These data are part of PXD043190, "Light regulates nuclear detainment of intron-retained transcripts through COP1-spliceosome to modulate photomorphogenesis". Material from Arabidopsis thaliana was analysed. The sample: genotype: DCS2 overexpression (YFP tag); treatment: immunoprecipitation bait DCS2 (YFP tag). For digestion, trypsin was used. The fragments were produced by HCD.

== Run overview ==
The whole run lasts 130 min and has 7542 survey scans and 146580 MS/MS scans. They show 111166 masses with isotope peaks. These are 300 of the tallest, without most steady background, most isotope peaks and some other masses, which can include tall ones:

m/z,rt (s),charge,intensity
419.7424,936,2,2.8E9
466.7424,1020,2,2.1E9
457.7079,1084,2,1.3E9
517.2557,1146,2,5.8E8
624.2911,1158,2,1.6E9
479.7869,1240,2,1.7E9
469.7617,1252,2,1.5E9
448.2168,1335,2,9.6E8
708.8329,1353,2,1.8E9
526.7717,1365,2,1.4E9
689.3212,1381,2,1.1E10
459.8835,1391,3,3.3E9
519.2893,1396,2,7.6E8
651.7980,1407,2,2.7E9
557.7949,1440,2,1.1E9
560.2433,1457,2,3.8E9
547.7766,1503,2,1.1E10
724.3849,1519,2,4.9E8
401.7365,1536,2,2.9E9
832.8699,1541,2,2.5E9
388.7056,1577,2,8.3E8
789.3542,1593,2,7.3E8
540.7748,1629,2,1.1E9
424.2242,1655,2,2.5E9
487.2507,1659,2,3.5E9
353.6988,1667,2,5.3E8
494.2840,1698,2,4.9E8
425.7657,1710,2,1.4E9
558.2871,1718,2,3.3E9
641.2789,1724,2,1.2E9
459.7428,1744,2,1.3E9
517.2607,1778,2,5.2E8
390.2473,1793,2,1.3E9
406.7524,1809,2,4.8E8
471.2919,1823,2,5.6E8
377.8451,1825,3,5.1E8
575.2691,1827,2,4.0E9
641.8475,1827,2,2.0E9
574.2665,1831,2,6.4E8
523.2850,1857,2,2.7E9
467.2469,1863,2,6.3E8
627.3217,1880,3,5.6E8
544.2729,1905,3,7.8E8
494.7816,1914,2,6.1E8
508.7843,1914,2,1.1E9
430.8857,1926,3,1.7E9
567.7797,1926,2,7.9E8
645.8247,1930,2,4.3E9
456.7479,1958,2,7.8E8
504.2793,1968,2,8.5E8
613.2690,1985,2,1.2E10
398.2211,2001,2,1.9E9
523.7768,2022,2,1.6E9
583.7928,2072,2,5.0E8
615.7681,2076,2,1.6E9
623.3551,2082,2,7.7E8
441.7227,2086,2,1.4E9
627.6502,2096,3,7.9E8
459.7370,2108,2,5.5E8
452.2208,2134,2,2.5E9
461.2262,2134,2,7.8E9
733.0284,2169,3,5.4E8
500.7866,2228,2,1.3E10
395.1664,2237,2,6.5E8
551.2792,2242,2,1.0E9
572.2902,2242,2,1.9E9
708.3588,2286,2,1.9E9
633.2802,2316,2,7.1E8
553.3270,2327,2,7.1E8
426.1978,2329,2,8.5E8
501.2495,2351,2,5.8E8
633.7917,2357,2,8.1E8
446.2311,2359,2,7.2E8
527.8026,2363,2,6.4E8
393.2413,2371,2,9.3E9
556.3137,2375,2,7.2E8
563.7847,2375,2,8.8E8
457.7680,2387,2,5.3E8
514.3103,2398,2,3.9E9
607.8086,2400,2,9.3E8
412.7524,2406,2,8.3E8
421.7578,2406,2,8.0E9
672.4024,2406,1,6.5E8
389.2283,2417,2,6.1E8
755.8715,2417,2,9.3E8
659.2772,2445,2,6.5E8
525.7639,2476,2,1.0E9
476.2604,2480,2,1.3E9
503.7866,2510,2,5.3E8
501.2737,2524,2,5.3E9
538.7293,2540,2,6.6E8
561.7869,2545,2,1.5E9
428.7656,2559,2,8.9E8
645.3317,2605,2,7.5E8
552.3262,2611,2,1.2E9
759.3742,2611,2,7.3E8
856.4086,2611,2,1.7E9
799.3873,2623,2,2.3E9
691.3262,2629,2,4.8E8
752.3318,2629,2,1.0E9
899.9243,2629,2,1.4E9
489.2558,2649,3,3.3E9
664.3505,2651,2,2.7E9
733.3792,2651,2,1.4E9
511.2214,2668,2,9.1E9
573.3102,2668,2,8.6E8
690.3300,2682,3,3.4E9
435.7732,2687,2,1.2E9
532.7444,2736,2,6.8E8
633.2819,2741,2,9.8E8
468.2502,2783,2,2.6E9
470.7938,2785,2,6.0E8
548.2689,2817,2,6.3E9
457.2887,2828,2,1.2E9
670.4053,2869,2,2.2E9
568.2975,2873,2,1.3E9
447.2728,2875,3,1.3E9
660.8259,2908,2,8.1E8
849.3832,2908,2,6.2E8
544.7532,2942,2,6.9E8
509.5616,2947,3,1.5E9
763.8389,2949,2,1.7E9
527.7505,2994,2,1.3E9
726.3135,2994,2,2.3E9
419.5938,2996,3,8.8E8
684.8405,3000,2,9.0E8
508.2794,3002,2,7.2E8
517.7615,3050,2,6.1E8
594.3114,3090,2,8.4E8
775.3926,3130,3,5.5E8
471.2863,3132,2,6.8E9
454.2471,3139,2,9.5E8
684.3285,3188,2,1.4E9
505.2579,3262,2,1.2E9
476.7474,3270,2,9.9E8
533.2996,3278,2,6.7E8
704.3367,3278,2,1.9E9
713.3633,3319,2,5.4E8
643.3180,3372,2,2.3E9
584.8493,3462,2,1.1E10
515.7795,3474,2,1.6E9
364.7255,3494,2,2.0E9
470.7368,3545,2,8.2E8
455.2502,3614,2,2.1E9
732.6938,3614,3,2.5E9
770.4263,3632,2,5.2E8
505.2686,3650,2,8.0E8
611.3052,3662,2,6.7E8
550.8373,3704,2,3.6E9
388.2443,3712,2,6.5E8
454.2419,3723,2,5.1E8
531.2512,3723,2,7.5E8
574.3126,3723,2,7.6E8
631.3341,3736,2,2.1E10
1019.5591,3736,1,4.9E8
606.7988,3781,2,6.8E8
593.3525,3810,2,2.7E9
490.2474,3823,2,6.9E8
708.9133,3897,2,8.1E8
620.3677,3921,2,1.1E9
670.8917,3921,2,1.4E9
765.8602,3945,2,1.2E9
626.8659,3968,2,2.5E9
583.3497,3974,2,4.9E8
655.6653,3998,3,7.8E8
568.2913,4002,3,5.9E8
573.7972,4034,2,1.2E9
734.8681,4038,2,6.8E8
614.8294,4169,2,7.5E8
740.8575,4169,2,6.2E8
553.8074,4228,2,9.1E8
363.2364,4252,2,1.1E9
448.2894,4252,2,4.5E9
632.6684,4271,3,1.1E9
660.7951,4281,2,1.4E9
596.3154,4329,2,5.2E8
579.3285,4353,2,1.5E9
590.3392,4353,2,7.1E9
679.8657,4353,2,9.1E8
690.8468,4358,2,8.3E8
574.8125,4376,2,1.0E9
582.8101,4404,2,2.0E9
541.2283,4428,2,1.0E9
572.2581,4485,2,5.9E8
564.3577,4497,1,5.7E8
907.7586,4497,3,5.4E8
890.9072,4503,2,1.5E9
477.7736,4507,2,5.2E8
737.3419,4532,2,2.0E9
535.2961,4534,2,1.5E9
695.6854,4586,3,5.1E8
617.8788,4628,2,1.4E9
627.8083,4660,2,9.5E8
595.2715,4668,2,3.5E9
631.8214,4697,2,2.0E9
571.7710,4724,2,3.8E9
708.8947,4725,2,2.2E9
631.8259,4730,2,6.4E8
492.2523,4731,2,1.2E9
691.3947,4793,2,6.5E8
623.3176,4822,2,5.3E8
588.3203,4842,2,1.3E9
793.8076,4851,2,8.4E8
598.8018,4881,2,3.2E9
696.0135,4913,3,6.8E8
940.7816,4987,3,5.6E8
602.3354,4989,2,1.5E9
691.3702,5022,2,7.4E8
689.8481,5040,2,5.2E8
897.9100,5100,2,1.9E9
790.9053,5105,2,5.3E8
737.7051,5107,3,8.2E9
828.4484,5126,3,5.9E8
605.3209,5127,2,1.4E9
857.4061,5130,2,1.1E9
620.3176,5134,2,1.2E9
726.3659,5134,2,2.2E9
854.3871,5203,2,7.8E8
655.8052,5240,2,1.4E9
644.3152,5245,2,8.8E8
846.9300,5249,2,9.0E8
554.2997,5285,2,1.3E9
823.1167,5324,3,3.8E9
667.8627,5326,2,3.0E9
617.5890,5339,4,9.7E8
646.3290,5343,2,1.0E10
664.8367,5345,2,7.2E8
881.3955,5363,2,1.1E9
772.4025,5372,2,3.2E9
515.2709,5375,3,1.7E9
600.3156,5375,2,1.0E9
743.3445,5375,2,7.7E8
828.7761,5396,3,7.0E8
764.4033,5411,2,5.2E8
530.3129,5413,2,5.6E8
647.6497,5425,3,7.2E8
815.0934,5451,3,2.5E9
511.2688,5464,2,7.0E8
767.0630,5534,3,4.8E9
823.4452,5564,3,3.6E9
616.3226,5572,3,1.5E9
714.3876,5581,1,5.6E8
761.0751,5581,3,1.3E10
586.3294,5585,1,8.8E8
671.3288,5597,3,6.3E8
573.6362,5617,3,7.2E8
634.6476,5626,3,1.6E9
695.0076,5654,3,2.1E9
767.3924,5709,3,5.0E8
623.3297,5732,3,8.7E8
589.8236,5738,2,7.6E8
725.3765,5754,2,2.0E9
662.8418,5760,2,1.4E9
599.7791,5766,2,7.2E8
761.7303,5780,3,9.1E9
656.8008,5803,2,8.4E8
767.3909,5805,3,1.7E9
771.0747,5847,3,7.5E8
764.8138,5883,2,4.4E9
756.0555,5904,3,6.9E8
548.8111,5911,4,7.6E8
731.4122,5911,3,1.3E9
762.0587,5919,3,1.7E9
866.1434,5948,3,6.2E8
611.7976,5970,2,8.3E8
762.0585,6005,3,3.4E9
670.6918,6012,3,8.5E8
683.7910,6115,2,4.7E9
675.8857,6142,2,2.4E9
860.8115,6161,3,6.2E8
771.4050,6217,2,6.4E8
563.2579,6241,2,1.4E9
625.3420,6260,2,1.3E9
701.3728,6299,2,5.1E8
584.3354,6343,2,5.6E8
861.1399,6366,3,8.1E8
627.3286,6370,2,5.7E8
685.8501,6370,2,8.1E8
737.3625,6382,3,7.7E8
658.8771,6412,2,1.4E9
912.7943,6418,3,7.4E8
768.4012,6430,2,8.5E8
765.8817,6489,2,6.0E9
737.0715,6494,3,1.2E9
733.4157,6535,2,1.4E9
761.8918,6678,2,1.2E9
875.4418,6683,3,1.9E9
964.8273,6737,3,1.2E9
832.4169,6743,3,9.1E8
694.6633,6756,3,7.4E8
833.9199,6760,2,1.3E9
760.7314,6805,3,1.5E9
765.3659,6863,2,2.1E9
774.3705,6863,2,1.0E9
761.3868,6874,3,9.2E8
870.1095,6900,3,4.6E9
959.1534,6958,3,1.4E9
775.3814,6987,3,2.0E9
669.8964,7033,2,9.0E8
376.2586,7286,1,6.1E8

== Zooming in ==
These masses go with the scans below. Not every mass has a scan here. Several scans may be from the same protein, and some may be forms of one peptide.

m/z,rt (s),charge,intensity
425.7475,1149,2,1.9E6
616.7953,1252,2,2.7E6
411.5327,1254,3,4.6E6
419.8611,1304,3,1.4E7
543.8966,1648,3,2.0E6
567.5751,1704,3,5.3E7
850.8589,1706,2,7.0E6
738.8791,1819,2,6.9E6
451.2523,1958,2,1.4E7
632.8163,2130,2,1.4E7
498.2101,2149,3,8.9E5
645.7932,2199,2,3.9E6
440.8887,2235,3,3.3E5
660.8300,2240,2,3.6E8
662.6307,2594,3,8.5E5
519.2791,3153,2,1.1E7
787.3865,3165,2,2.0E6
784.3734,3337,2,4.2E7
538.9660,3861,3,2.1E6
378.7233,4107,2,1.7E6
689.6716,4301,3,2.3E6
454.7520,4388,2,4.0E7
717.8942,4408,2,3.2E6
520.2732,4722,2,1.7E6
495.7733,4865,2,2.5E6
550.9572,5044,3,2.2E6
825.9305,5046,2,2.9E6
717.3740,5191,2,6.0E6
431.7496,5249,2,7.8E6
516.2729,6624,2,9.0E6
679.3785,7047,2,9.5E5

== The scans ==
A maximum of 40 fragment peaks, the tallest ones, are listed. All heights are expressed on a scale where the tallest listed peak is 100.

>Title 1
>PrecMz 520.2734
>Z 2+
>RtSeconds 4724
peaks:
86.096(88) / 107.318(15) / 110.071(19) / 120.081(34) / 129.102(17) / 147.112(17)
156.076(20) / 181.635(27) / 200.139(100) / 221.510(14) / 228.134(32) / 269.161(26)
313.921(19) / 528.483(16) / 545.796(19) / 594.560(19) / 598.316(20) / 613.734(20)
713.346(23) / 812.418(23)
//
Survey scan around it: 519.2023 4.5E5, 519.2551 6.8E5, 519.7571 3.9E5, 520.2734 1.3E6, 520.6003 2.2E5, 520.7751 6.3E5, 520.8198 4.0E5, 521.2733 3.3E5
First choice: NLVDSLELH
Conf.: 99%
Protein: At1g70770 (F15H11.2, Q9S791)
Labelled peaks: y1 (156.076), y2 (269.161), y5 (598.316), y6 (713.346), y7 (812.418), b2 (228.134), a2 (200.139), immonium L/I (86.096), immonium H (110.071)

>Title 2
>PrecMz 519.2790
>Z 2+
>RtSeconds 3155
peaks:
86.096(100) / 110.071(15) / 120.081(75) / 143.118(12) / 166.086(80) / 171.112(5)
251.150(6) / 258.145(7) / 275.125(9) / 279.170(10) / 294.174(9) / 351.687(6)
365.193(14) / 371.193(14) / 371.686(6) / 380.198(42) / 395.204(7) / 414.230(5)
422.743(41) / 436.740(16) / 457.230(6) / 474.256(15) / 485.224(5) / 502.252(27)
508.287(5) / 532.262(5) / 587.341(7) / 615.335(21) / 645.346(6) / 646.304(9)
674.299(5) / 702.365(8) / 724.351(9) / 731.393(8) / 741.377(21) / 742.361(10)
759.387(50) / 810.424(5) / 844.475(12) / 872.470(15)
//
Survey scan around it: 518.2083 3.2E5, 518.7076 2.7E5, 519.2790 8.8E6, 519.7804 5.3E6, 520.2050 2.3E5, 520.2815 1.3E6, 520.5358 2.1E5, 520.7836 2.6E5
First choice: LNHHLSGLF
Conf.: 99%
Protein: Photosystem I P700 chlorophyll a apoprotein A2 (psaB, P56767)
Labelled peaks: y1 (166.086), y2 (279.170), y7 (810.424), b3 (365.193), b4 (502.252), b5 (615.335), b6 (702.365), b6 2+ (351.687), b7 (759.387), b7 2+ (380.198), b8 (872.470), b8 2+ (436.740), b4-NH3 (485.224), b7-H2O (741.377), b7-NH3 (742.361), b7-H2O 2+ (371.193), b7-NH3 2+ (371.686), a4 (474.256), a5 (587.341), a7 (731.393), a8 (844.475), internal GL-CO (143.118), internal GL (171.112), internal HL (251.150), internal LSG (258.145), internal HH (275.125), internal HLSG (395.204), immonium L/I (86.096), immonium H (110.071), immonium F (120.081)

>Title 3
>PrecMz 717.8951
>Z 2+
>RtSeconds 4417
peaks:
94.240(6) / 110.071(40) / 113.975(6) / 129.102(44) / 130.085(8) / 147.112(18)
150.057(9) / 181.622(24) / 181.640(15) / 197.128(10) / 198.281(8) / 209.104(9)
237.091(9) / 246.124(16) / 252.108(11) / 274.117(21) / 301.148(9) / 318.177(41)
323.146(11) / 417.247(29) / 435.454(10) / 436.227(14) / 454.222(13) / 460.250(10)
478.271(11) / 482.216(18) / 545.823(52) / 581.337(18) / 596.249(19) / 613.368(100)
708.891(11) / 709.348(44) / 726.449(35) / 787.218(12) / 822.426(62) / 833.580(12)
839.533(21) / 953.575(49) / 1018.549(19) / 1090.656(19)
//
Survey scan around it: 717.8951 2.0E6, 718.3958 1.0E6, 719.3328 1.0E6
First choice: SWAHNLLPVVGNK
Conf.: 99%
Protein: At1g70770 (F15H11.2, Q9S791)
Labelled peaks: y1 (147.112), y3 (318.177), y4 (417.247), y6 (613.368), y7 (726.449), y8 (839.533), y9 (953.575), y10 (1090.656), y10 2+ (545.823), y11 2+ (581.337), b2 (274.117), b4 (482.216), b5 (596.249), b6 (709.348), b7 (822.426), b8 2+ (460.250), b9 (1018.549), y1-H2O (129.102), y1-NH3 (130.085), y3-NH3 (301.148), a2 (246.124), a4 (454.222), prec-H2O 2+ (708.891), internal PV (197.128), internal AH (209.104), internal HN (252.108), internal AHN (323.146), internal AHNL (436.227), immonium H (110.071)

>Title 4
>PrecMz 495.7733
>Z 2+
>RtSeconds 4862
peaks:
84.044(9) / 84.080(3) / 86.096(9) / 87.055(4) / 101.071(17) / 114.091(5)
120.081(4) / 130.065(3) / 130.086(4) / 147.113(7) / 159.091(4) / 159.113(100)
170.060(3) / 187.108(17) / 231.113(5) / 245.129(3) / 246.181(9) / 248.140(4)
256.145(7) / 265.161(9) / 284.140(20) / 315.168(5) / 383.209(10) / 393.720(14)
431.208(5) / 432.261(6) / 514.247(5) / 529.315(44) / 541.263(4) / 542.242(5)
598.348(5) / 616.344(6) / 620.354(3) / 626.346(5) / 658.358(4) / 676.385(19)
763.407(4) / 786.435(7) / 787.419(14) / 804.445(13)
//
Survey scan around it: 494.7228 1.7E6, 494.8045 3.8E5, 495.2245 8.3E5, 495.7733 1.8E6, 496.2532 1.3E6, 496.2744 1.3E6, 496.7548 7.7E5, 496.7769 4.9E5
First choice: SVQFPWVK
Conf.: 99%
Protein: At1g70770 (F15H11.2, Q9S791)
Labelled peaks: y1 (147.113), y2 (246.181), y3 (432.261), y4 (529.315), y4 2+ (265.161), y5 (676.385), y6 (804.445), b2 (187.108), b3 (315.168), y1-NH3 (130.086), y6-NH3 (787.419), a2 (159.113), internal FP (245.129), internal PW-CO (256.145), internal PW (284.140), internal PWV (383.209), internal FPW (431.208), immonium Q-NH3 (84.044), immonium K-NH3 (84.080), immonium Q (101.071), immonium F (120.081), immonium W (159.091)

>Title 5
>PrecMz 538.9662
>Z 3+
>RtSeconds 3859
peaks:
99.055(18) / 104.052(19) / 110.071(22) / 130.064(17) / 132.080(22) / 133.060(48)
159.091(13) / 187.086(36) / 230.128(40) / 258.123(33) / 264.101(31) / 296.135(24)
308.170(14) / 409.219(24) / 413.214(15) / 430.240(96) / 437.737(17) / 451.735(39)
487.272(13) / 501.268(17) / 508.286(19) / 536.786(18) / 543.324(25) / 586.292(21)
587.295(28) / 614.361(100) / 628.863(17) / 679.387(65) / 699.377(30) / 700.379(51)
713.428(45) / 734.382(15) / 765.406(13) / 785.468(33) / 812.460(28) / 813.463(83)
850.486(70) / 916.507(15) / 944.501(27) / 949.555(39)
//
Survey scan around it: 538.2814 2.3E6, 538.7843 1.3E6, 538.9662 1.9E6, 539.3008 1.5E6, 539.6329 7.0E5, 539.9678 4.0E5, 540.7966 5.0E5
First choice: AWTGHLVHVAIPASR
Conf.: 99%
Protein: Photosystem I P700 chlorophyll a apoprotein A2 (psaB, P56767)
Labelled peaks: y4 (430.240), y5 (543.324), y6 (614.361), y7 (713.428), y8 (850.486), y9 (949.555), y12 2+ (628.863), y13 2+ (679.387), b2 (258.123), b7 (765.406), b8 2+ (451.735), b9 2+ (501.268), b10 2+ (536.786), y4-NH3 (413.214), a2 (230.128), internal TGH (296.135), internal GHL (308.170), internal TGHL (409.219), immonium H (110.071), immonium W (159.091)

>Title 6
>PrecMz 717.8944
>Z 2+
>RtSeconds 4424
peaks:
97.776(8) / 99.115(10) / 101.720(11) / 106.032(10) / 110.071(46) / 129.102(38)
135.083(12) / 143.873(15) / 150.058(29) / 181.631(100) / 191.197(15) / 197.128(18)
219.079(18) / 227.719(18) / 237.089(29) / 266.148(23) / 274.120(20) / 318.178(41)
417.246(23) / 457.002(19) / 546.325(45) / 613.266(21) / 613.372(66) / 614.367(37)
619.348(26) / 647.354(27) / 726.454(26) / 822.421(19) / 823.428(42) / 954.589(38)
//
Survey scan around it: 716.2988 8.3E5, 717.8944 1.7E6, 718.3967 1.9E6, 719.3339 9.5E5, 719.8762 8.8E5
Same precursor as scan 3 and at about the same time. Shared peaks include scan 3's b2, b7, y3, y4, y6 and y7.
First choice: SWAHNLLPVVGNK
Conf.: 90%
Protein: At1g70770 (F15H11.2, Q9S791)
Labelled peaks: y3 (318.178), y4 (417.246), y6 (613.372), y7 (726.454), b2 (274.120), b7 (822.421), y1-H2O (129.102), immonium H (110.071)

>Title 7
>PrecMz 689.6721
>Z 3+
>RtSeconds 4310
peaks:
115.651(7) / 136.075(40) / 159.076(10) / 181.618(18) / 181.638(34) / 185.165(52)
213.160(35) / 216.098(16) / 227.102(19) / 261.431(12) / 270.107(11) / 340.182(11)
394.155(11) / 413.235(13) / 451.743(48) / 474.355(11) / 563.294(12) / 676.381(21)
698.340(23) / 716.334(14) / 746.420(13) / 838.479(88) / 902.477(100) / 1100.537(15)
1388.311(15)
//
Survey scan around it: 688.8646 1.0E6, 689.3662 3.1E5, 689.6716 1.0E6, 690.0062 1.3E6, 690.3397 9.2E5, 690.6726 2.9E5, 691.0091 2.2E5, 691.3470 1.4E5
First choice: LVEASESYASQPEIQLM[+15.9949]R
Conf.: 90%
Protein: At1g70770 (F15H11.2, Q9S791)
Labelled peaks: y4 (563.294), y5 (676.381), y7 (902.477), y7 2+ (451.743), b2 (213.160), b4 (413.235), b7 (716.334), y7-CH4SO (838.479), y9-NH3 (1100.537), b7-H2O (698.340), a2 (185.165), internal AS (159.076), internal SQ (216.098), internal PE (227.102), immonium Y (136.075)

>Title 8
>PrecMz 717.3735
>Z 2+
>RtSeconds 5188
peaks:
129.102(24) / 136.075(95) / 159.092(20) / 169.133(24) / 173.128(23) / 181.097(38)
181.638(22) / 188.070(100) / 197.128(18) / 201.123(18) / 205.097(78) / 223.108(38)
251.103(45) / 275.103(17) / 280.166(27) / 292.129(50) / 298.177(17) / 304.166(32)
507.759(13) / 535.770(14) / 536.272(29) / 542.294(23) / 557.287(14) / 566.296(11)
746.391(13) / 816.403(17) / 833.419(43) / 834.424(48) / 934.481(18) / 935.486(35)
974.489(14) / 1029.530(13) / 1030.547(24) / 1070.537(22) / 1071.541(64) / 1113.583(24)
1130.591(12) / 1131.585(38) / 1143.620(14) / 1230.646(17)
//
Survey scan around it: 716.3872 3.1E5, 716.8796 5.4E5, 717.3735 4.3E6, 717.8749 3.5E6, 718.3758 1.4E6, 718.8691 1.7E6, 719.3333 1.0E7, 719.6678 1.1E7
First choice: YQGQDKLPVTVW
Conf.: 90%
Protein: At1g70770 (F15H11.2, Q9S791)
Labelled peaks: y1 (205.097), y2 (304.166), b2 (292.129), b7 (833.419), b9 (1029.530), b10 (1130.591), b2-NH3 (275.103), b10-NH3 2+ (557.287), internal PVT-H2O (280.166), internal PVT (298.177), immonium Y (136.075), immonium W (159.092)

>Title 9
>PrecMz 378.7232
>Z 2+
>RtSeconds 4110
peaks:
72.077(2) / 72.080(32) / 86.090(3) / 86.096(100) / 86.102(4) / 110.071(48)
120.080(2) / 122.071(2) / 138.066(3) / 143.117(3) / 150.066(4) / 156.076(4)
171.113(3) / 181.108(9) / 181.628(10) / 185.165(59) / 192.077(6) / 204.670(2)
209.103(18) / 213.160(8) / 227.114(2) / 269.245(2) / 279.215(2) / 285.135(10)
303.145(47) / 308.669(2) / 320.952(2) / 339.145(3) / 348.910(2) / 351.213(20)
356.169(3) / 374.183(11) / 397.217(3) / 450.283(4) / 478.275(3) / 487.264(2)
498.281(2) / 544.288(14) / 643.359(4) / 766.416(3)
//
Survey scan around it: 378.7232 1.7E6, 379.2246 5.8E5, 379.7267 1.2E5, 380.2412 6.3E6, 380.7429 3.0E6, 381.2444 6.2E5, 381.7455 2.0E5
First choice: LVGLAHF
Conf.: 99%
Protein: Photosystem I P700 chlorophyll a apoprotein A2 (psaB, P56767)
Labelled peaks: y2 (303.145), y3 (374.183), y4 (487.264), y5 (544.288), y6 (643.359), b2 (213.160), y2-H2O (285.135), y3-H2O (356.169), a2 (185.165), internal GL-CO (143.117), internal GL (171.113), internal AH-CO (181.108), internal AH (209.103), immonium V (72.080), immonium L/I (86.096), immonium H (110.071), immonium F (120.080)

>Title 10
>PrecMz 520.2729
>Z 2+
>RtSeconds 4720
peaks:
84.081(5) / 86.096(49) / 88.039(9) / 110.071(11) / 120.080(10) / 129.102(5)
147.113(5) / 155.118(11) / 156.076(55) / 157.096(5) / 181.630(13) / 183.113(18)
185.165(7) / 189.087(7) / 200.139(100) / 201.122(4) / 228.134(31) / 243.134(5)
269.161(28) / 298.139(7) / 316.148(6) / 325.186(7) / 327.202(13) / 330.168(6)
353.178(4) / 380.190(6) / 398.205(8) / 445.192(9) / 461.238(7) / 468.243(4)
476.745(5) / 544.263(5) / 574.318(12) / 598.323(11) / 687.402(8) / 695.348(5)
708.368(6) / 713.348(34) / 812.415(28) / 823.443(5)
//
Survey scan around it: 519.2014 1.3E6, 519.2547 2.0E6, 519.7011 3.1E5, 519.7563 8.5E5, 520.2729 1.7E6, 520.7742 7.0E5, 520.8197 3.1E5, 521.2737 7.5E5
The same precursor as scan 1 and at about the same time. Shared peaks include scan 1's b2, y1, y2, y5, y6 and y7.
First choice: NLVDSLELH
Conf.: 99%
Protein: At1g70770 (F15H11.2, Q9S791)
Labelled peaks: y1 (156.076), y2 (269.161), y3 (398.205), y5 (598.323), y6 (713.348), y7 (812.415), b2 (228.134), b3 (327.202), y3-H2O (380.190), a2 (200.139), internal SL-H2O (183.113), internal SL (201.122), internal LE (243.134), internal DSL-H2O (298.139), internal DSL (316.148), internal SLE (330.168), internal DSLE (445.192), immonium L/I (86.096), immonium D (88.039), immonium H (110.071)

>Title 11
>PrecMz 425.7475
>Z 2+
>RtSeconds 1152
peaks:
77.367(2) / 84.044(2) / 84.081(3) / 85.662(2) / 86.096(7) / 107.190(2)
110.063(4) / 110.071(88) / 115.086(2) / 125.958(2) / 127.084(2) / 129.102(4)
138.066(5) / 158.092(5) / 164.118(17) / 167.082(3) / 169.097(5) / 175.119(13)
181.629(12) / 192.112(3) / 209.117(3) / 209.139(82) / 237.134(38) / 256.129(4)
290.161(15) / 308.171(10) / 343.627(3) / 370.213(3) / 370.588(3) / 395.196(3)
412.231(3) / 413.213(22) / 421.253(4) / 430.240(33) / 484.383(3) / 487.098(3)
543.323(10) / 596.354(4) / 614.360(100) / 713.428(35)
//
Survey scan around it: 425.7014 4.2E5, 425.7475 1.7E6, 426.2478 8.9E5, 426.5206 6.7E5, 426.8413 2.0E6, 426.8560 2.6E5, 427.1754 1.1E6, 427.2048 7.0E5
Against scan 5, the neutral mass is about 764.40 Da lighter. Recurring here: scan 5's y4, y5, y6 and y7.
First choice: HVAIPASR
Conf.: 99%
Protein: Photosystem I P700 chlorophyll a apoprotein A2 (psaB, P56767)
Labelled peaks: y1 (175.119), y4 (430.240), y5 (543.323), y6 (614.360), y7 (713.428), b2 (237.134), b3 (308.171), b4 (421.253), y1-NH3 (158.092), y4-H2O (412.231), y4-NH3 (413.213), y6-H2O (596.354), b3-H2O (290.161), a2 (209.139), internal PA (169.097), internal PAS (256.129), immonium L/I (86.096), immonium H (110.071)

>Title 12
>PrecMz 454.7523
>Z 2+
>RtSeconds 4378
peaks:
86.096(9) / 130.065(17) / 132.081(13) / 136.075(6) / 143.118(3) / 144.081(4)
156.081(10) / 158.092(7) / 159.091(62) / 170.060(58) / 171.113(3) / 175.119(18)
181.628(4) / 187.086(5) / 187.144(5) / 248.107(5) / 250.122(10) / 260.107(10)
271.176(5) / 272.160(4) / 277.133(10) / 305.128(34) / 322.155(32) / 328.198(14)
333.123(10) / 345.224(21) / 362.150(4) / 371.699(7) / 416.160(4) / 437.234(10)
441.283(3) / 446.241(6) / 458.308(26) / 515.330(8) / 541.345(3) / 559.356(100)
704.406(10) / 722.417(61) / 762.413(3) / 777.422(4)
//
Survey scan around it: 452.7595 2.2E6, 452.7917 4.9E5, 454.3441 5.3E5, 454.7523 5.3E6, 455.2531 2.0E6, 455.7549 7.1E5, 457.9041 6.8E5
First choice: WYTIGLR
Conf.: 99%
Protein: Photosystem I P700 chlorophyll a apoprotein A2 (psaB, P56767)
Labelled peaks: y1 (175.119), y3 (345.224), y4 (458.308), y5 (559.356), y6 (722.417), y1-NH3 (158.092), y2-NH3 (271.176), y3-NH3 (328.198), y4-NH3 (441.283), y5-H2O (541.345), y6-H2O (704.406), a2 (322.155), prec-NH3 2+ (446.241), internal IG-CO (143.118), internal IG (171.113), internal TIG (272.160), immonium L/I (86.096), immonium Y (136.075), immonium W (159.091)

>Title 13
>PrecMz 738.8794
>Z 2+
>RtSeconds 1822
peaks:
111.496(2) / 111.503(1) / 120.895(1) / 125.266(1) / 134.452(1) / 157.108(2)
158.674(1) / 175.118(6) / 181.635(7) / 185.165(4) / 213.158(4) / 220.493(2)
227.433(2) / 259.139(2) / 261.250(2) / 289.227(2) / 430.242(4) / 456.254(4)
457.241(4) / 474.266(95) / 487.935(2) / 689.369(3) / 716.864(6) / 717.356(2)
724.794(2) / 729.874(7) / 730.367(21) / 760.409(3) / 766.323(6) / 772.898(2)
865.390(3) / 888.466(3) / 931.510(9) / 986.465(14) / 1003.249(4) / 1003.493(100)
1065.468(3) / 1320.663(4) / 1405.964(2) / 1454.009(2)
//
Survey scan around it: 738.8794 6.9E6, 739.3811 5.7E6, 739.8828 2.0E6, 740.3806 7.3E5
First choice: RFSQGLAQDPTTR
Conf.: 99%
Protein: Photosystem I P700 chlorophyll a apoprotein A2 (psaB, P56767)
Labelled peaks: y1 (175.118), y4 (474.266), y6 (717.356), y12 (1320.663), b6 (689.369), b7 (760.409), b8 (888.466), b9 (1003.493), y1-H2O (157.108), y2-NH3 (259.139), y4-H2O (456.254), y4-NH3 (457.241), b9-NH3 (986.465), prec-H2O 2+ (729.874), prec-NH3 2+ (730.367)

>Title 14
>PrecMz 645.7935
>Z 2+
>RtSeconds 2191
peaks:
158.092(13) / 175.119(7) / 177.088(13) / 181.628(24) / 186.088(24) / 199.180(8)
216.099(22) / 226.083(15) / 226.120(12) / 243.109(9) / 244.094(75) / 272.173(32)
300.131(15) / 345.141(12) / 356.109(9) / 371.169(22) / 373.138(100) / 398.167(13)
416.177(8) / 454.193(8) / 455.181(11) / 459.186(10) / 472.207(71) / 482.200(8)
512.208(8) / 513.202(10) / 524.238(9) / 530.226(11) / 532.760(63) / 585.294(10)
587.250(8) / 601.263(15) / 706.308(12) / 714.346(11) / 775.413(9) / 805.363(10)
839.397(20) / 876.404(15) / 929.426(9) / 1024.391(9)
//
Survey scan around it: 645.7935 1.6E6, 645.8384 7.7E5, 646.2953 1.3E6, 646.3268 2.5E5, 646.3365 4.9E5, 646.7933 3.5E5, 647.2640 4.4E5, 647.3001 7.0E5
First choice: NEEVITEGGANAS
Conf.: 99%
Protein: At1g70770 (F15H11.2, Q9S791)
Labelled peaks: y2 (177.088), y8 (706.308), b2 (244.094), b3 (373.138), b4 (472.207), b5 (585.294), b9 (929.426), y6-NH3 (459.186), y7-H2O (587.250), b2-H2O (226.083), b3-NH3 (356.109), b4-H2O (454.193), b4-NH3 (455.181), a2 (216.099), a3 (345.141), internal AN-CO (158.092), internal AN (186.088), internal GAN (243.109), internal GGAN (300.131)

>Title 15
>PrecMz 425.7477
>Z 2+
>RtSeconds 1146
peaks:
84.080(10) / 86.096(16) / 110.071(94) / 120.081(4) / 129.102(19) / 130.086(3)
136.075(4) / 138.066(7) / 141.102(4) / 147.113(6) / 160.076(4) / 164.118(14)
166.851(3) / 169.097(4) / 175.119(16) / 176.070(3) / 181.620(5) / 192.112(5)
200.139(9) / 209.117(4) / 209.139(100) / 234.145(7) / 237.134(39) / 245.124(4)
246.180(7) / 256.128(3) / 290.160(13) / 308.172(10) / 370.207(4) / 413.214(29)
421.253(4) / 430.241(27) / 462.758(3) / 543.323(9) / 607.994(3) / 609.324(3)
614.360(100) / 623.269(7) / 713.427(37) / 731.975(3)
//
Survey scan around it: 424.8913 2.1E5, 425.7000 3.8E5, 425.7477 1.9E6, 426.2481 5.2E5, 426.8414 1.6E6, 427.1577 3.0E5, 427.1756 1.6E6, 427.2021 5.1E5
The same precursor as scan 11 and at about the same time. Recurring here: scan 11's b2, b3, b4, y1, y4, y5, y6 and y7.
First choice: HVAIPASR
Conf.: 99%
Protein: Photosystem I P700 chlorophyll a apoprotein A2 (psaB, P56767)
Labelled peaks: y1 (175.119), y4 (430.241), y5 (543.323), y6 (614.360), y7 (713.427), b2 (237.134), b3 (308.172), b4 (421.253), y2-NH3 (245.124), y4-NH3 (413.214), b3-H2O (290.160), a2 (209.139), internal PA-CO (141.102), internal PA (169.097), internal PAS (256.128), immonium L/I (86.096), immonium H (110.071)

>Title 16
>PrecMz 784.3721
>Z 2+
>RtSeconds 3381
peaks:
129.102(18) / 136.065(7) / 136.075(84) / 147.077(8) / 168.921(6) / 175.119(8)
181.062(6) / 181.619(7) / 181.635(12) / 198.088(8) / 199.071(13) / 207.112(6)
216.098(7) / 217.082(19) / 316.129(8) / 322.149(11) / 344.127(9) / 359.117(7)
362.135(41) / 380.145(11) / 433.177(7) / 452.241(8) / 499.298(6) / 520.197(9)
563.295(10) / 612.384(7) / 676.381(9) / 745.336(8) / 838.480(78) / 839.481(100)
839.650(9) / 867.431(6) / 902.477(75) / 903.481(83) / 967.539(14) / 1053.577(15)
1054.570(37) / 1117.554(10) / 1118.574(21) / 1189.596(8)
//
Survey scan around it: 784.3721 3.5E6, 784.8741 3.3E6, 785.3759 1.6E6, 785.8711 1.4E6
Against scan 7, this peptide measures about 499.26 Da lighter. The peaks in common include that scan's y4, y5 and y7.
First choice: ESYASQPEIQLM[+15.9949]R
Conf.: 99%
Protein: At1g70770 (F15H11.2, Q9S791)
Labelled peaks: y1 (175.119), y4 (563.295), y5 (676.381), y7 (902.477), b2 (217.082), b3 (380.145), y4-CH4SO (499.298), y5-CH4SO (612.384), y7-CH4SO (838.480), b2-H2O (199.071), b3-H2O (362.135), immonium Y (136.075), y7 13C (903.481)

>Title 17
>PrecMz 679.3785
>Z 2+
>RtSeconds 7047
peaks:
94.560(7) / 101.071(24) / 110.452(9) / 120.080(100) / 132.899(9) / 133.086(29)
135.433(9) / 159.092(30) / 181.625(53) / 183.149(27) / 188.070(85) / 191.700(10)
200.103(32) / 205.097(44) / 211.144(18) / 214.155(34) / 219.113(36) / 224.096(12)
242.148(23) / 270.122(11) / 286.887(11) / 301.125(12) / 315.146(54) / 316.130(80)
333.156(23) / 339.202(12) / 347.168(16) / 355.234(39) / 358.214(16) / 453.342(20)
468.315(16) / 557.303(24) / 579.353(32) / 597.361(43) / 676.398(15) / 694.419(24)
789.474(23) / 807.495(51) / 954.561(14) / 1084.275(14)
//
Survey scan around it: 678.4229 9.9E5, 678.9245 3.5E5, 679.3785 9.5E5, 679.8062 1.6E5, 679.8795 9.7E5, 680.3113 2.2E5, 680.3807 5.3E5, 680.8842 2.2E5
First choice: QILIEPIFAQW
Conf.: 99%
Protein: Photosystem I P700 chlorophyll a apoprotein A2 (psaB, P56767)
Labelled peaks: y1 (205.097), y2 (333.156), b2 (242.148), b3 (355.234), b4 (468.315), b5 (597.361), b6 (694.419), b7 (807.495), b8 (954.561), y2-H2O (315.146), y2-NH3 (316.130), b5-H2O (579.353), b6-H2O (676.398), b7-H2O (789.474), a1 (101.071), a2 (214.155), internal PI-CO (183.149), internal AQ (200.103), internal PI (211.144), internal FA (219.113), internal FAQ (347.168), internal PIF (358.214), internal PIFAQ (557.303), immonium F (120.080), immonium W (159.092)

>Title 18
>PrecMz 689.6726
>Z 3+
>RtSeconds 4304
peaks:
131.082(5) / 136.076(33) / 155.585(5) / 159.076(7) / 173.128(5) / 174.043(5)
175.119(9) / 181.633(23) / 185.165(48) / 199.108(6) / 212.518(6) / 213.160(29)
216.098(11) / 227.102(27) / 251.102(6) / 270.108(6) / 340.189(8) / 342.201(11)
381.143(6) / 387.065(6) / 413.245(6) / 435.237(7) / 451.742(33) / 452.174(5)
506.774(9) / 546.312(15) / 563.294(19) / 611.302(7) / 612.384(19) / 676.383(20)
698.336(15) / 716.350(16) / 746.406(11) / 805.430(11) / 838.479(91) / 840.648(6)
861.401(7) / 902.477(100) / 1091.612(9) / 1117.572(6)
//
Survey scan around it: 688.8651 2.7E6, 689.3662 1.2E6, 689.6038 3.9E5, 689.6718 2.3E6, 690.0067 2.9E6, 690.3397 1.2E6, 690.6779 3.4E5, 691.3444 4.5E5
The same precursor as scan 7 and at about the same time. Shared peaks include that scan's b2, b4, b7, y4, y5, y7 and y7 2+.
First choice: LVEASESYASQPEIQLM[+15.9949]R
Conf.: 99%
Protein: At1g70770 (F15H11.2, Q9S791)
Labelled peaks: y1 (175.119), y3 (435.237), y4 (563.294), y5 (676.383), y6 (805.430), y7 (902.477), y7 2+ (451.742), y9 (1117.572), b2 (213.160), b3 (342.201), b4 (413.245), b7 (716.350), y5-CH4SO (612.384), y7-CH4SO (838.479), y8-H2O 2+ (506.774), b6-H2O (611.302), b7-H2O (698.336), b8-H2O (861.401), a2 (185.165), internal AS-CO (131.082), internal AS (159.076), internal PE-CO (199.108), internal SQ (216.098), internal PE (227.102), internal SY (251.102), internal PEI (340.189), immonium Y (136.076)

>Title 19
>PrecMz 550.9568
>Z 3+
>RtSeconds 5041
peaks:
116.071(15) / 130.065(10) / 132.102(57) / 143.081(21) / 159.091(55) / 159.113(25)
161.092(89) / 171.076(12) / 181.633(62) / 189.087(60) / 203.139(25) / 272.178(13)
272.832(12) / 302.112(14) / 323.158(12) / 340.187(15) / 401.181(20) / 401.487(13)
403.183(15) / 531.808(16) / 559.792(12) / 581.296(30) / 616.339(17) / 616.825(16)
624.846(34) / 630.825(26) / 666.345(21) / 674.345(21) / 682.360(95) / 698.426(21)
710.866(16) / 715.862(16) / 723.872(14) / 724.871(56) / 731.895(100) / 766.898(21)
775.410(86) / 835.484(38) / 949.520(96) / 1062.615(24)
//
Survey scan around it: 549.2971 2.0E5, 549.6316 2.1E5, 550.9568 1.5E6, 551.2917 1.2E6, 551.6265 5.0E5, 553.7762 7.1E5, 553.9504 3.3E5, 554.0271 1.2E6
First choice: TSVDWINHRPIEAL
Conf.: 99%
Protein: At1g70770 (F15H11.2, Q9S791)
Labelled peaks: y1 (132.102), y2 (203.139), y6 (698.426), y7 (835.484), y8 (949.520), y9 (1062.615), y9 2+ (531.808), y10 2+ (624.846), y11 2+ (682.360), y12 2+ (731.895), y13 2+ (775.410), b2 (189.087), b4 (403.183), b12 2+ (724.871), y10-NH3 2+ (616.339), y13-NH3 2+ (766.898), b2-H2O (171.076), b12-H2O 2+ (715.862), a2 (161.092), internal DW (302.112), internal PIE (340.187), internal VDW (401.181), immonium W (159.091)

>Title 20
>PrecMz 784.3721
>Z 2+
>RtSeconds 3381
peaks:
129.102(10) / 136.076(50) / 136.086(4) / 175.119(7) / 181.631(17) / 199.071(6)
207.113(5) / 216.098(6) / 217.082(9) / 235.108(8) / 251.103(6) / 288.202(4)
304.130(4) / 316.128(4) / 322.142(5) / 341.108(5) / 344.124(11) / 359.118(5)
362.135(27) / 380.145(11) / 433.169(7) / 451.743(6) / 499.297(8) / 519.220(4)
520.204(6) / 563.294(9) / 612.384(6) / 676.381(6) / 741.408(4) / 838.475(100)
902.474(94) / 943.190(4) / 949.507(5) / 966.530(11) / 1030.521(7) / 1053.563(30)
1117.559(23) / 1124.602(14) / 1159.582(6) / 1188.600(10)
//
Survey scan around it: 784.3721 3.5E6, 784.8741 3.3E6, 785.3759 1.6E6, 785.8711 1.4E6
The same precursor as scan 16 and at about the same time. Recurring here: scan 16's b2, b3, y1, y4, y5 and y7.
First choice: ESYASQPEIQLM[+15.9949]R
Conf.: 99%
Protein: At1g70770 (F15H11.2, Q9S791)
Labelled peaks: y1 (175.119), y4 (563.294), y5 (676.381), y7 (902.474), y7 2+ (451.743), y8 (1030.521), y9 (1117.559), y10 (1188.600), b2 (217.082), b3 (380.145), y4-CH4SO (499.297), y5-CH4SO (612.384), y7-CH4SO (838.475), y8-CH4SO (966.530), y9-CH4SO (1053.563), y10-CH4SO (1124.602), b2-H2O (199.071), b3-H2O (362.135), b4-H2O (433.169), b5-H2O (520.204), internal YA-CO (207.113), internal SQ (216.098), internal YA (235.108), internal SY (251.103), immonium Y (136.076)

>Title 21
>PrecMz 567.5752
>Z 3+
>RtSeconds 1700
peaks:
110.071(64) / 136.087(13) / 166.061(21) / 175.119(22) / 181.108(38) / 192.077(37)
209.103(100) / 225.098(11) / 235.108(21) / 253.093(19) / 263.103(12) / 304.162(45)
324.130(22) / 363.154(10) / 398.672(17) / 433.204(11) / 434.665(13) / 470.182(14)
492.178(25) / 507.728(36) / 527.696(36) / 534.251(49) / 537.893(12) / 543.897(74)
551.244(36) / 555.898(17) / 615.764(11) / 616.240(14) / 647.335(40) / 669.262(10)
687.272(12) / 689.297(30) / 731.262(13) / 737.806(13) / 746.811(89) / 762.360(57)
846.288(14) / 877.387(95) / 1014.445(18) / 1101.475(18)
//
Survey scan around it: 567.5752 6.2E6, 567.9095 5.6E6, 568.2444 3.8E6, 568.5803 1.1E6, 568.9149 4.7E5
First choice: AHDFESHDDITEER
Conf.: 99%
Protein: Photosystem I P700 chlorophyll a apoprotein A2 (psaB, P56767)
Labelled peaks: y1 (175.119), y2 (304.162), y3 (433.204), y4 (534.251), y5 (647.335), y6 (762.360), y7 (877.387), y8 (1014.445), y8 2+ (507.728), y9 (1101.475), y9 2+ (551.244), y10 2+ (615.764), y11 2+ (689.297), y12 2+ (746.811), y13 3+ (543.897), b2 (209.103), b3 (324.130), b6 (687.272), b8 2+ (470.182), b9 2+ (527.696), y12-H2O 2+ (737.806), b6-H2O (669.262), a2 (181.108), internal SH (225.098), internal DF-CO (235.108), internal HD (253.093), internal DF (263.103), immonium H (110.071)

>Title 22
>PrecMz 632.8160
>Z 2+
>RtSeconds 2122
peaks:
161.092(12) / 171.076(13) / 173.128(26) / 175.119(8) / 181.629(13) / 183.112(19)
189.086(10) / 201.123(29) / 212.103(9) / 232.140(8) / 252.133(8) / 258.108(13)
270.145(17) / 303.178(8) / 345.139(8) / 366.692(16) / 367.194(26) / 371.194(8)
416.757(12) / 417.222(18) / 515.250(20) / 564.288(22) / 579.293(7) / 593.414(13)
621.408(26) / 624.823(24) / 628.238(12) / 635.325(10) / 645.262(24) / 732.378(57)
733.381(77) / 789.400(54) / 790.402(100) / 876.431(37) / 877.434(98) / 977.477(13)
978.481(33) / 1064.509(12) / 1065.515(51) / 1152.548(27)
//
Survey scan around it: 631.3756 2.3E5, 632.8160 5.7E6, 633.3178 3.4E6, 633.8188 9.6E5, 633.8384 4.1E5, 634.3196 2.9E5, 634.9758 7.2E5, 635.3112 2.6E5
First choice: LSSTSGPAFNAGR
Conf.: 99%
Protein: Photosystem I P700 chlorophyll a apoprotein A2 (psaB, P56767)
Labelled peaks: y1 (175.119), y2 (232.140), y3 (303.178), y4 (417.222), y5 (564.288), y6 (635.325), y7 (732.378), y7 2+ (366.692), y8 (789.400), y9 (876.431), y10 (977.477), y11 (1064.509), b2 (201.123), b2-H2O (183.112), b3-H2O (270.145), b4-H2O (371.194), b6-H2O (515.250), a2 (173.128)

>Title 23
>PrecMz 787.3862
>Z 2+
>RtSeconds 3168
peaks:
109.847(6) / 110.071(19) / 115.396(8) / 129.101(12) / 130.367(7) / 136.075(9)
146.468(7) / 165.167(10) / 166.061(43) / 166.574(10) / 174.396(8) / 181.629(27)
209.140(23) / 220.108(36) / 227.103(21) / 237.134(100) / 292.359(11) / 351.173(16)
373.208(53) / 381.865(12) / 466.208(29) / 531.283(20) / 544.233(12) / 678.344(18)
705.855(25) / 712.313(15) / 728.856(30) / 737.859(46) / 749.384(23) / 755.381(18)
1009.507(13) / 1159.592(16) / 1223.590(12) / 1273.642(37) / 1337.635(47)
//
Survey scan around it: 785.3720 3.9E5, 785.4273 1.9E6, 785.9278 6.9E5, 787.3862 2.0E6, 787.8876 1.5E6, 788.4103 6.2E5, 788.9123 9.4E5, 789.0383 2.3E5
First choice: VHNDVM[+15.9949]LAFGTPEK
Conf.: 99%
Protein: Photosystem I P700 chlorophyll a apoprotein A2 (psaB, P56767)
Labelled peaks: y3 (373.208), y5 (531.283), y6 (678.344), y7 (749.384), y9 (1009.507), y11 (1223.590), y12 (1337.635), y13 2+ (737.859), b2 (237.134), b3 (351.173), b4 (466.208), b6 (712.313), y1-H2O (129.101), y12-CH4SO (1273.642), y13-CH4SO 2+ (705.855), y13-H2O 2+ (728.856), a2 (209.140), internal PE (227.103), immonium H (110.071)

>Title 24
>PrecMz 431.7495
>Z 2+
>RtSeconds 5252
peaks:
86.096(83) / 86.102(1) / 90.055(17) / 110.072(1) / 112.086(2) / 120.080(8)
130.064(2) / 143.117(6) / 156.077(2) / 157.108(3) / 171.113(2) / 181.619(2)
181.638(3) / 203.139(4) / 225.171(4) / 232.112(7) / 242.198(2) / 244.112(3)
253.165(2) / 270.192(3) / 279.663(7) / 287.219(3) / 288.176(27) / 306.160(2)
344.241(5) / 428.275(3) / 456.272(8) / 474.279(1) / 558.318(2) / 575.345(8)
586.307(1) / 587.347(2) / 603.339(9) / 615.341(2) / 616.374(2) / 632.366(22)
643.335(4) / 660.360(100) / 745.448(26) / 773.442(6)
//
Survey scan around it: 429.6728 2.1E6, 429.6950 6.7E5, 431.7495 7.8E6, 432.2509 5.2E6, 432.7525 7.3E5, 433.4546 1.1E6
First choice: RIWFGIA
Conf.: 95%
Protein: Photosystem I P700 chlorophyll a apoprotein A2 (psaB, P56767)
Labelled peaks: y1 (90.055), y2 (203.139), b2 (270.192), b3 (456.272), b4 (603.339), b5 (660.360), b6 (773.442), b2-NH3 (253.165), b4-NH3 (586.307), b5-NH3 (643.335), a2 (242.198), a3 (428.275), a4 (575.345), a5 (632.366), a6 (745.448), internal GI-CO (143.117), internal GI (171.113), immonium L/I (86.096), immonium R-NH3 (112.086), immonium F (120.080)

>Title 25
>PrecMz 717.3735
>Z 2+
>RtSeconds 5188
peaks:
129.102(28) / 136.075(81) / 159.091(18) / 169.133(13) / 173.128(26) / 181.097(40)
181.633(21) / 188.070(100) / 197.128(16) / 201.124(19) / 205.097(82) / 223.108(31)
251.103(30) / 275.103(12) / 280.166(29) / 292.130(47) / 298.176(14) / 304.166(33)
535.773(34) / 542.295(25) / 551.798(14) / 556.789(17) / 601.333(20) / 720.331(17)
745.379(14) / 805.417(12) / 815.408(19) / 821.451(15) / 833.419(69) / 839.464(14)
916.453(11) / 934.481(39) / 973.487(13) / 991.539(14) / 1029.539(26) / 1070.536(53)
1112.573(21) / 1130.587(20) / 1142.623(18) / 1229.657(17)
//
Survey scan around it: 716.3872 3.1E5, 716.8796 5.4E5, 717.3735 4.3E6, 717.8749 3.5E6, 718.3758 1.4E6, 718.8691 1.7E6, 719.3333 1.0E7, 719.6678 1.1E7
Same precursor as scan 8 and at about the same time. The peaks in common include that scan's b2, b7, b9, b10, y1 and y2.
First choice: YQGQDKLPVTVW
Conf.: 99%
Protein: At1g70770 (F15H11.2, Q9S791)
Labelled peaks: y1 (205.097), y2 (304.166), y5 (601.333), y10 (1142.623), b2 (292.130), b6 (720.331), b7 (833.419), b9 (1029.539), b10 (1130.587), b11 (1229.657), b2-NH3 (275.103), b7-H2O (815.408), b10-H2O (1112.573), b10-H2O 2+ (556.789), a7 (805.417), internal PV-CO (169.133), internal VT-CO (173.128), internal PV (197.128), internal VT (201.124), internal PVT-H2O (280.166), internal PVT (298.176), immonium Y (136.075), immonium W (159.091)

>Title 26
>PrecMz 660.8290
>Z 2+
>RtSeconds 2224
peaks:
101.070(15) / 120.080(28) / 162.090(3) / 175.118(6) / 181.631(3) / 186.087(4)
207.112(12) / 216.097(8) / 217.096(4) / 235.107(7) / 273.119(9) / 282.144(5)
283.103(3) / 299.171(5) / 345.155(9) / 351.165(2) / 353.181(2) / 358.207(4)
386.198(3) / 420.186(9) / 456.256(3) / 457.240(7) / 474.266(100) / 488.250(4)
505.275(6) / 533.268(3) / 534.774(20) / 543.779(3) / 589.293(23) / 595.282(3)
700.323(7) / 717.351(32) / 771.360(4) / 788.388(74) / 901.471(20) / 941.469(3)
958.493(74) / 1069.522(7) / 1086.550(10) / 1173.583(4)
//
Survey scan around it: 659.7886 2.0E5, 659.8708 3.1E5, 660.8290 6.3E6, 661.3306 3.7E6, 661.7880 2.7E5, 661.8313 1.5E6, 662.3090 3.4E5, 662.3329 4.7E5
Relative to scan 13, the neutral mass is about 156.10 Da lighter. The peaks in common include that scan's y1, y4 and y6. Moved by the same mass: scan 13's b6 to 533.268 (b5 here).
First choice: FSQGLAQDPTTR
Conf.: 99%
Protein: Photosystem I P700 chlorophyll a apoprotein A2 (psaB, P56767)
Labelled peaks: y1 (175.118), y4 (474.266), y5 (589.293), y6 (717.351), y7 (788.388), y8 (901.471), y9 (958.493), y10 (1086.550), y10 2+ (543.779), y11 (1173.583), b2 (235.107), b4 (420.186), b5 (533.268), y4-H2O (456.256), y4-NH3 (457.240), y6-NH3 (700.323), y7-NH3 (771.360), y9-NH3 (941.469), y10-NH3 (1069.522), y10-H2O 2+ (534.774), b2-H2O (217.096), b3-H2O (345.155), a2 (207.112), a5 (505.275), internal QG (186.087), internal SQ (216.097), internal SQG (273.119), internal QGL (299.171), immonium Q (101.070), immonium F (120.080)

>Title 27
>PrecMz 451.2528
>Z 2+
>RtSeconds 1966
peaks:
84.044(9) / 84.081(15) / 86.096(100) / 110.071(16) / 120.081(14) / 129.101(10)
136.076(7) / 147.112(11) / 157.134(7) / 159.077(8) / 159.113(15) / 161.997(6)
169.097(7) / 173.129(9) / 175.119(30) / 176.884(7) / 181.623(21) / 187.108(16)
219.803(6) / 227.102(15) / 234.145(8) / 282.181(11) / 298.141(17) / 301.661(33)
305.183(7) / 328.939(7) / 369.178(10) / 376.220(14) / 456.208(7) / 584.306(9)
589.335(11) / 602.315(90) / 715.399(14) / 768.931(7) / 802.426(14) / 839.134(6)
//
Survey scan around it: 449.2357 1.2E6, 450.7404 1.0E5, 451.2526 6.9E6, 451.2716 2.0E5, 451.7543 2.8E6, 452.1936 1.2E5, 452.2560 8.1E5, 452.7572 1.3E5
First choice: VSLPEAASK
Conf.: 99%
Protein: At1g70770 (F15H11.2, Q9S791)
Labelled peaks: y1 (147.112), y2 (234.145), y3 (305.183), y4 (376.220), y6 (602.315), y6 2+ (301.661), y7 (715.399), y8 (802.426), b2 (187.108), y1-H2O (129.101), y6-H2O (584.306), b2-H2O (169.097), b3-H2O (282.181), a2 (159.113), internal AS (159.077), internal PE (227.102), internal PEA (298.141), internal PEAA (369.178), internal PEAAS (456.208), immonium E-H2O (84.044), immonium K-NH3 (84.081), immonium L/I (86.096)

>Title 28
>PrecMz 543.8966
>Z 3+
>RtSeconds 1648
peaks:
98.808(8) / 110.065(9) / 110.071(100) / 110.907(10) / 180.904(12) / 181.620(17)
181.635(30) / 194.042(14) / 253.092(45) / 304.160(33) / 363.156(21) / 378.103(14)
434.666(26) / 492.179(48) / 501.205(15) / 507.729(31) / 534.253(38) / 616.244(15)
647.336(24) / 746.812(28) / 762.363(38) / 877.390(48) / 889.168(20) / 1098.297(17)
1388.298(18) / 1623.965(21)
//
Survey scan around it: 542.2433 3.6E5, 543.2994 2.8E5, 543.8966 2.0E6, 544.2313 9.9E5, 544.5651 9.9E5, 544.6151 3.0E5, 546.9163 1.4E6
Against scan 21, the neutral mass is about 71.04 Da lighter. The peaks in common include scan 21's y2, y4, y5, y6, y7, y8 2+ and y12 2+. Shifted by that mass, divided by the ion's charge: scan 21's b3 to 253.092 (b2 here), b6 to 616.244 (b5 here), b8 2+ to 434.666 (b7 2+ here), b9 2+ to 492.179 (b8 2+ here).
First choice: HDFESHDDITEER
Conf.: 99%
Protein: Photosystem I P700 chlorophyll a apoprotein A2 (psaB, P56767)
Labelled peaks: y2 (304.160), y4 (534.253), y5 (647.336), y6 (762.363), y7 (877.390), y8 2+ (507.729), y12 2+ (746.812), b2 (253.092), b5 (616.244), b7 2+ (434.666), b8 2+ (492.179), immonium H (110.071)

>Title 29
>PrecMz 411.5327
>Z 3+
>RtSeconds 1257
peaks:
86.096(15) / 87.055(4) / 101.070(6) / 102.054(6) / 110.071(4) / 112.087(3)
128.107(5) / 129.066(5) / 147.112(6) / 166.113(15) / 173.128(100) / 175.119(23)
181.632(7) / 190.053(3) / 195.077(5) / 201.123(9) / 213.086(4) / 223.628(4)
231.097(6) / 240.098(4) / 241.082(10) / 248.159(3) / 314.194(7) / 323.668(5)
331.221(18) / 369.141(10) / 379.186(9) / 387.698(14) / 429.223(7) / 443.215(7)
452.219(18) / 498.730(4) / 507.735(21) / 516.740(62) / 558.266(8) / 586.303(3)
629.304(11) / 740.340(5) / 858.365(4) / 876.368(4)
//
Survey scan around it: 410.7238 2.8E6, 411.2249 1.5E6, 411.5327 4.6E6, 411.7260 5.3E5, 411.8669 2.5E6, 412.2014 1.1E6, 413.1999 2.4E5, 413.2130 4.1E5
First choice: SLEEQAEDRR
Conf.: 99%
Protein: At1g70770 (F15H11.2, Q9S791)
Labelled peaks: y1 (175.119), y2 (331.221), y2 2+ (166.113), y3 2+ (223.628), y5 2+ (323.668), y6 2+ (387.698), y7 2+ (452.219), y8 2+ (516.740), b2 (201.123), y2-NH3 (314.194), y3-NH3 (429.223), y4-NH3 (558.266), y5-NH3 (629.304), y6-NH3 2+ (379.186), y7-H2O 2+ (443.215), y8-H2O 2+ (507.735), a2 (173.128), immonium L/I (86.096), immonium Q (101.070), immonium E (102.054), immonium R-NH3 (112.087)

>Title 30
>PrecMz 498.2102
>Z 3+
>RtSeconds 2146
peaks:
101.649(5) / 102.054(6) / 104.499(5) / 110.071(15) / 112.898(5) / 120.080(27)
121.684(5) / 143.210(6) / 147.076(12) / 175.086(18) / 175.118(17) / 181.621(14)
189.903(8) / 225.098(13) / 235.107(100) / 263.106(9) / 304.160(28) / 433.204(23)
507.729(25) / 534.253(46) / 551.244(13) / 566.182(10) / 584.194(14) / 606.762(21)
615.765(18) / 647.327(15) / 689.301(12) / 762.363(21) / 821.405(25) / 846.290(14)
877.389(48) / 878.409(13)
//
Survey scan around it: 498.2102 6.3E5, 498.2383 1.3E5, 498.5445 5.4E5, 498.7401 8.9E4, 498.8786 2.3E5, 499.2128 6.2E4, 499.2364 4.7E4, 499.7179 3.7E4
Against scan 28, this peptide measures about 137.06 Da lighter. Shared peaks include scan 28's y2, y4, y6, y7 and y8 2+.
First choice: DFESHDDITEER
Conf.: 99%
Protein: Photosystem I P700 chlorophyll a apoprotein A2 (psaB, P56767)
Labelled peaks: y1 (175.118), y2 (304.160), y3 (433.204), y4 (534.253), y6 (762.363), y7 (877.389), y8 2+ (507.729), y9 2+ (551.244), y10 2+ (615.765), y11 2+ (689.301), b2 (263.106), b7 (846.290), y10-H2O 2+ (606.762), a2 (235.107), internal SH (225.098), immonium E (102.054), immonium H (110.071), immonium F (120.080)

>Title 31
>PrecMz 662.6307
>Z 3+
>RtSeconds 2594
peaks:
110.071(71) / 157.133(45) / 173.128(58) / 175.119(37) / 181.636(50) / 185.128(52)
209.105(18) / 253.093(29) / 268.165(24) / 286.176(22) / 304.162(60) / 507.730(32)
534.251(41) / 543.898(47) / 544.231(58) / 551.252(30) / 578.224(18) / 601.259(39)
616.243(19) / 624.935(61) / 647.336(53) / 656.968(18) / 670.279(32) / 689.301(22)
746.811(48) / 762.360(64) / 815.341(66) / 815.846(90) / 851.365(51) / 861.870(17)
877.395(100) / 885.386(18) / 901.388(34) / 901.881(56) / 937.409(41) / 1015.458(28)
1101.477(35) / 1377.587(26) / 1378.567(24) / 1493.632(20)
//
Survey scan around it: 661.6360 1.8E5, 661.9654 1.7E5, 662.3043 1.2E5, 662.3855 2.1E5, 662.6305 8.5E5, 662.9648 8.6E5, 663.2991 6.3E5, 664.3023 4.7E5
Against scan 21, this peptide measures about 285.17 Da heavier. The peaks in common include that scan's y5, y6, y7, y8 2+, y9, y9 2+, y11 2+ and y12 2+. Moved by the same mass, divided by the ion's charge: scan 21's b9 2+ to 670.279 (b12 2+ here).
First choice: IATAHDFESHDDITEER
Conf.: 99%
Protein: Photosystem I P700 chlorophyll a apoprotein A2 (psaB, P56767)
Labelled peaks: y1 (175.119), y2 (304.162), y4 (534.251), y5 (647.336), y6 (762.360), y7 (877.395), y8 2+ (507.730), y9 (1101.477), y9 2+ (551.252), y11 (1377.587), y11 2+ (689.301), y12 2+ (746.811), y13 2+ (815.341), y15 2+ (901.388), y15 3+ (601.259), y16 3+ (624.935), b2 (185.128), b3 (286.176), b12 2+ (670.279), b3-H2O (268.165), a2 (157.133), internal AH (209.105), internal HD (253.093), immonium H (110.071), y13 2+ 13C (815.846)

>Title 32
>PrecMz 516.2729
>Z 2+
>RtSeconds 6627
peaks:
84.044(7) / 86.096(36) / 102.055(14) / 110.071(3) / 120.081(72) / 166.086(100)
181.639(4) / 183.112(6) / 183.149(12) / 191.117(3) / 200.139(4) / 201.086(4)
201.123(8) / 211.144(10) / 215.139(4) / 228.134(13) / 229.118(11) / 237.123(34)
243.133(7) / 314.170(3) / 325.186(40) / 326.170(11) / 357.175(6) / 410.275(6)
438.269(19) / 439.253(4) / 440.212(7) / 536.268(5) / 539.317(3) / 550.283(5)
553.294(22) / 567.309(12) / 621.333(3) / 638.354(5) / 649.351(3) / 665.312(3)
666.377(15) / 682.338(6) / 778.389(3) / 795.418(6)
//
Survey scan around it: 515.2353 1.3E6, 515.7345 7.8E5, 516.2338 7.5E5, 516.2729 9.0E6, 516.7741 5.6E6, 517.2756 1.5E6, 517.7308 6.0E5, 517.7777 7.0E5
First choice: IDPLNLEAF
Conf.: 99%
Protein: At1g70770 (F15H11.2, Q9S791)
Labelled peaks: y1 (166.086), y2 (237.123), b2 (229.118), b3 (326.170), b4 (439.253), b5 (553.294), b6 (666.377), b7 (795.418), b5-NH3 (536.268), b6-NH3 (649.351), b7-NH3 (778.389), a2 (201.123), internal PL-CO (183.149), internal LN-CO (200.139), internal EA (201.086), internal PL (211.144), internal LE-CO (215.139), internal LN (228.134), internal LE (243.133), internal LEA (314.170), internal PLN (325.186), internal NLE (357.175), internal PLNL (438.269), internal DPLN (440.212), internal PLNLE (567.309), immonium E-H2O (84.044), immonium L/I (86.096), immonium E (102.055), immonium F (120.081)

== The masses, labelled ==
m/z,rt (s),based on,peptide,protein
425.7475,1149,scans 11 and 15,HVAIPASR,psaB
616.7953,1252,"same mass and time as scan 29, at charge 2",SLEEQAEDRR,F15H11.2
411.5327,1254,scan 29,SLEEQAEDRR,F15H11.2
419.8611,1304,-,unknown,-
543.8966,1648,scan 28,HDFESHDDITEER,psaB
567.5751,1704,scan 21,AHDFESHDDITEER,psaB
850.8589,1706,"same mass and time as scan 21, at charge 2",AHDFESHDDITEER,psaB
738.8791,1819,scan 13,RFSQGLAQDPTTR,psaB
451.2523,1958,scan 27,VSLPEAASK,F15H11.2
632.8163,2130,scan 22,LSSTSGPAFNAGR,psaB
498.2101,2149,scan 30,DFESHDDITEER,psaB
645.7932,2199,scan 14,NEEVITEGGANAS,F15H11.2
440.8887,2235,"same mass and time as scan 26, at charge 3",FSQGLAQDPTTR,psaB
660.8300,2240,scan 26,FSQGLAQDPTTR,psaB
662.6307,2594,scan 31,IATAHDFESHDDITEER,psaB
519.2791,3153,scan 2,LNHHLSGLF,psaB
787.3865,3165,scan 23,VHNDVM[+15.9949]LAFGTPEK,psaB
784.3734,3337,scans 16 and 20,ESYASQPEIQLM[+15.9949]R,F15H11.2
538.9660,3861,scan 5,AWTGHLVHVAIPASR,psaB
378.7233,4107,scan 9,LVGLAHF,psaB
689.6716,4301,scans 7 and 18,LVEASESYASQPEIQLM[+15.9949]R,F15H11.2
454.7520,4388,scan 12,WYTIGLR,psaB
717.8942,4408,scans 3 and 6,SWAHNLLPVVGNK,F15H11.2
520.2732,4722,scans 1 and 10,NLVDSLELH,F15H11.2
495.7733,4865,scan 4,SVQFPWVK,F15H11.2
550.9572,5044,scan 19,TSVDWINHRPIEAL,F15H11.2
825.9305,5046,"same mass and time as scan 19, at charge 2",TSVDWINHRPIEAL,F15H11.2
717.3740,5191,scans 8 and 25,YQGQDKLPVTVW,F15H11.2
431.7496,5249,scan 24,RIWFGIA,psaB
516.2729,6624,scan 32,IDPLNLEAF,F15H11.2
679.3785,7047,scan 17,QILIEPIFAQW,psaB

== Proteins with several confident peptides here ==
- Scans 1, 3, 4, 6, 7, 8, 10, 14, 16, 18, 19, 20, 25, 27, 29 and 32: 11 peptides of At1g70770 (F15H11.2, Q9S791). These scans cover residues 65-74, 137-172, 186-193, 218-231, 299-310, 326-338, 518-530 and 586-594 of its 610 residues.
- Scans 2, 5, 9, 11, 12, 13, 15, 17, 21, 22, 23, 24, 26, 28, 30 and 31: 15 peptides of Photosystem I P700 chlorophyll a apoprotein A2 (psaB, P56767). These scans cover residues 7-41, 124-130, 175-183, 189-203, 438-462, 478-490 and 707-713 of its 734 residues.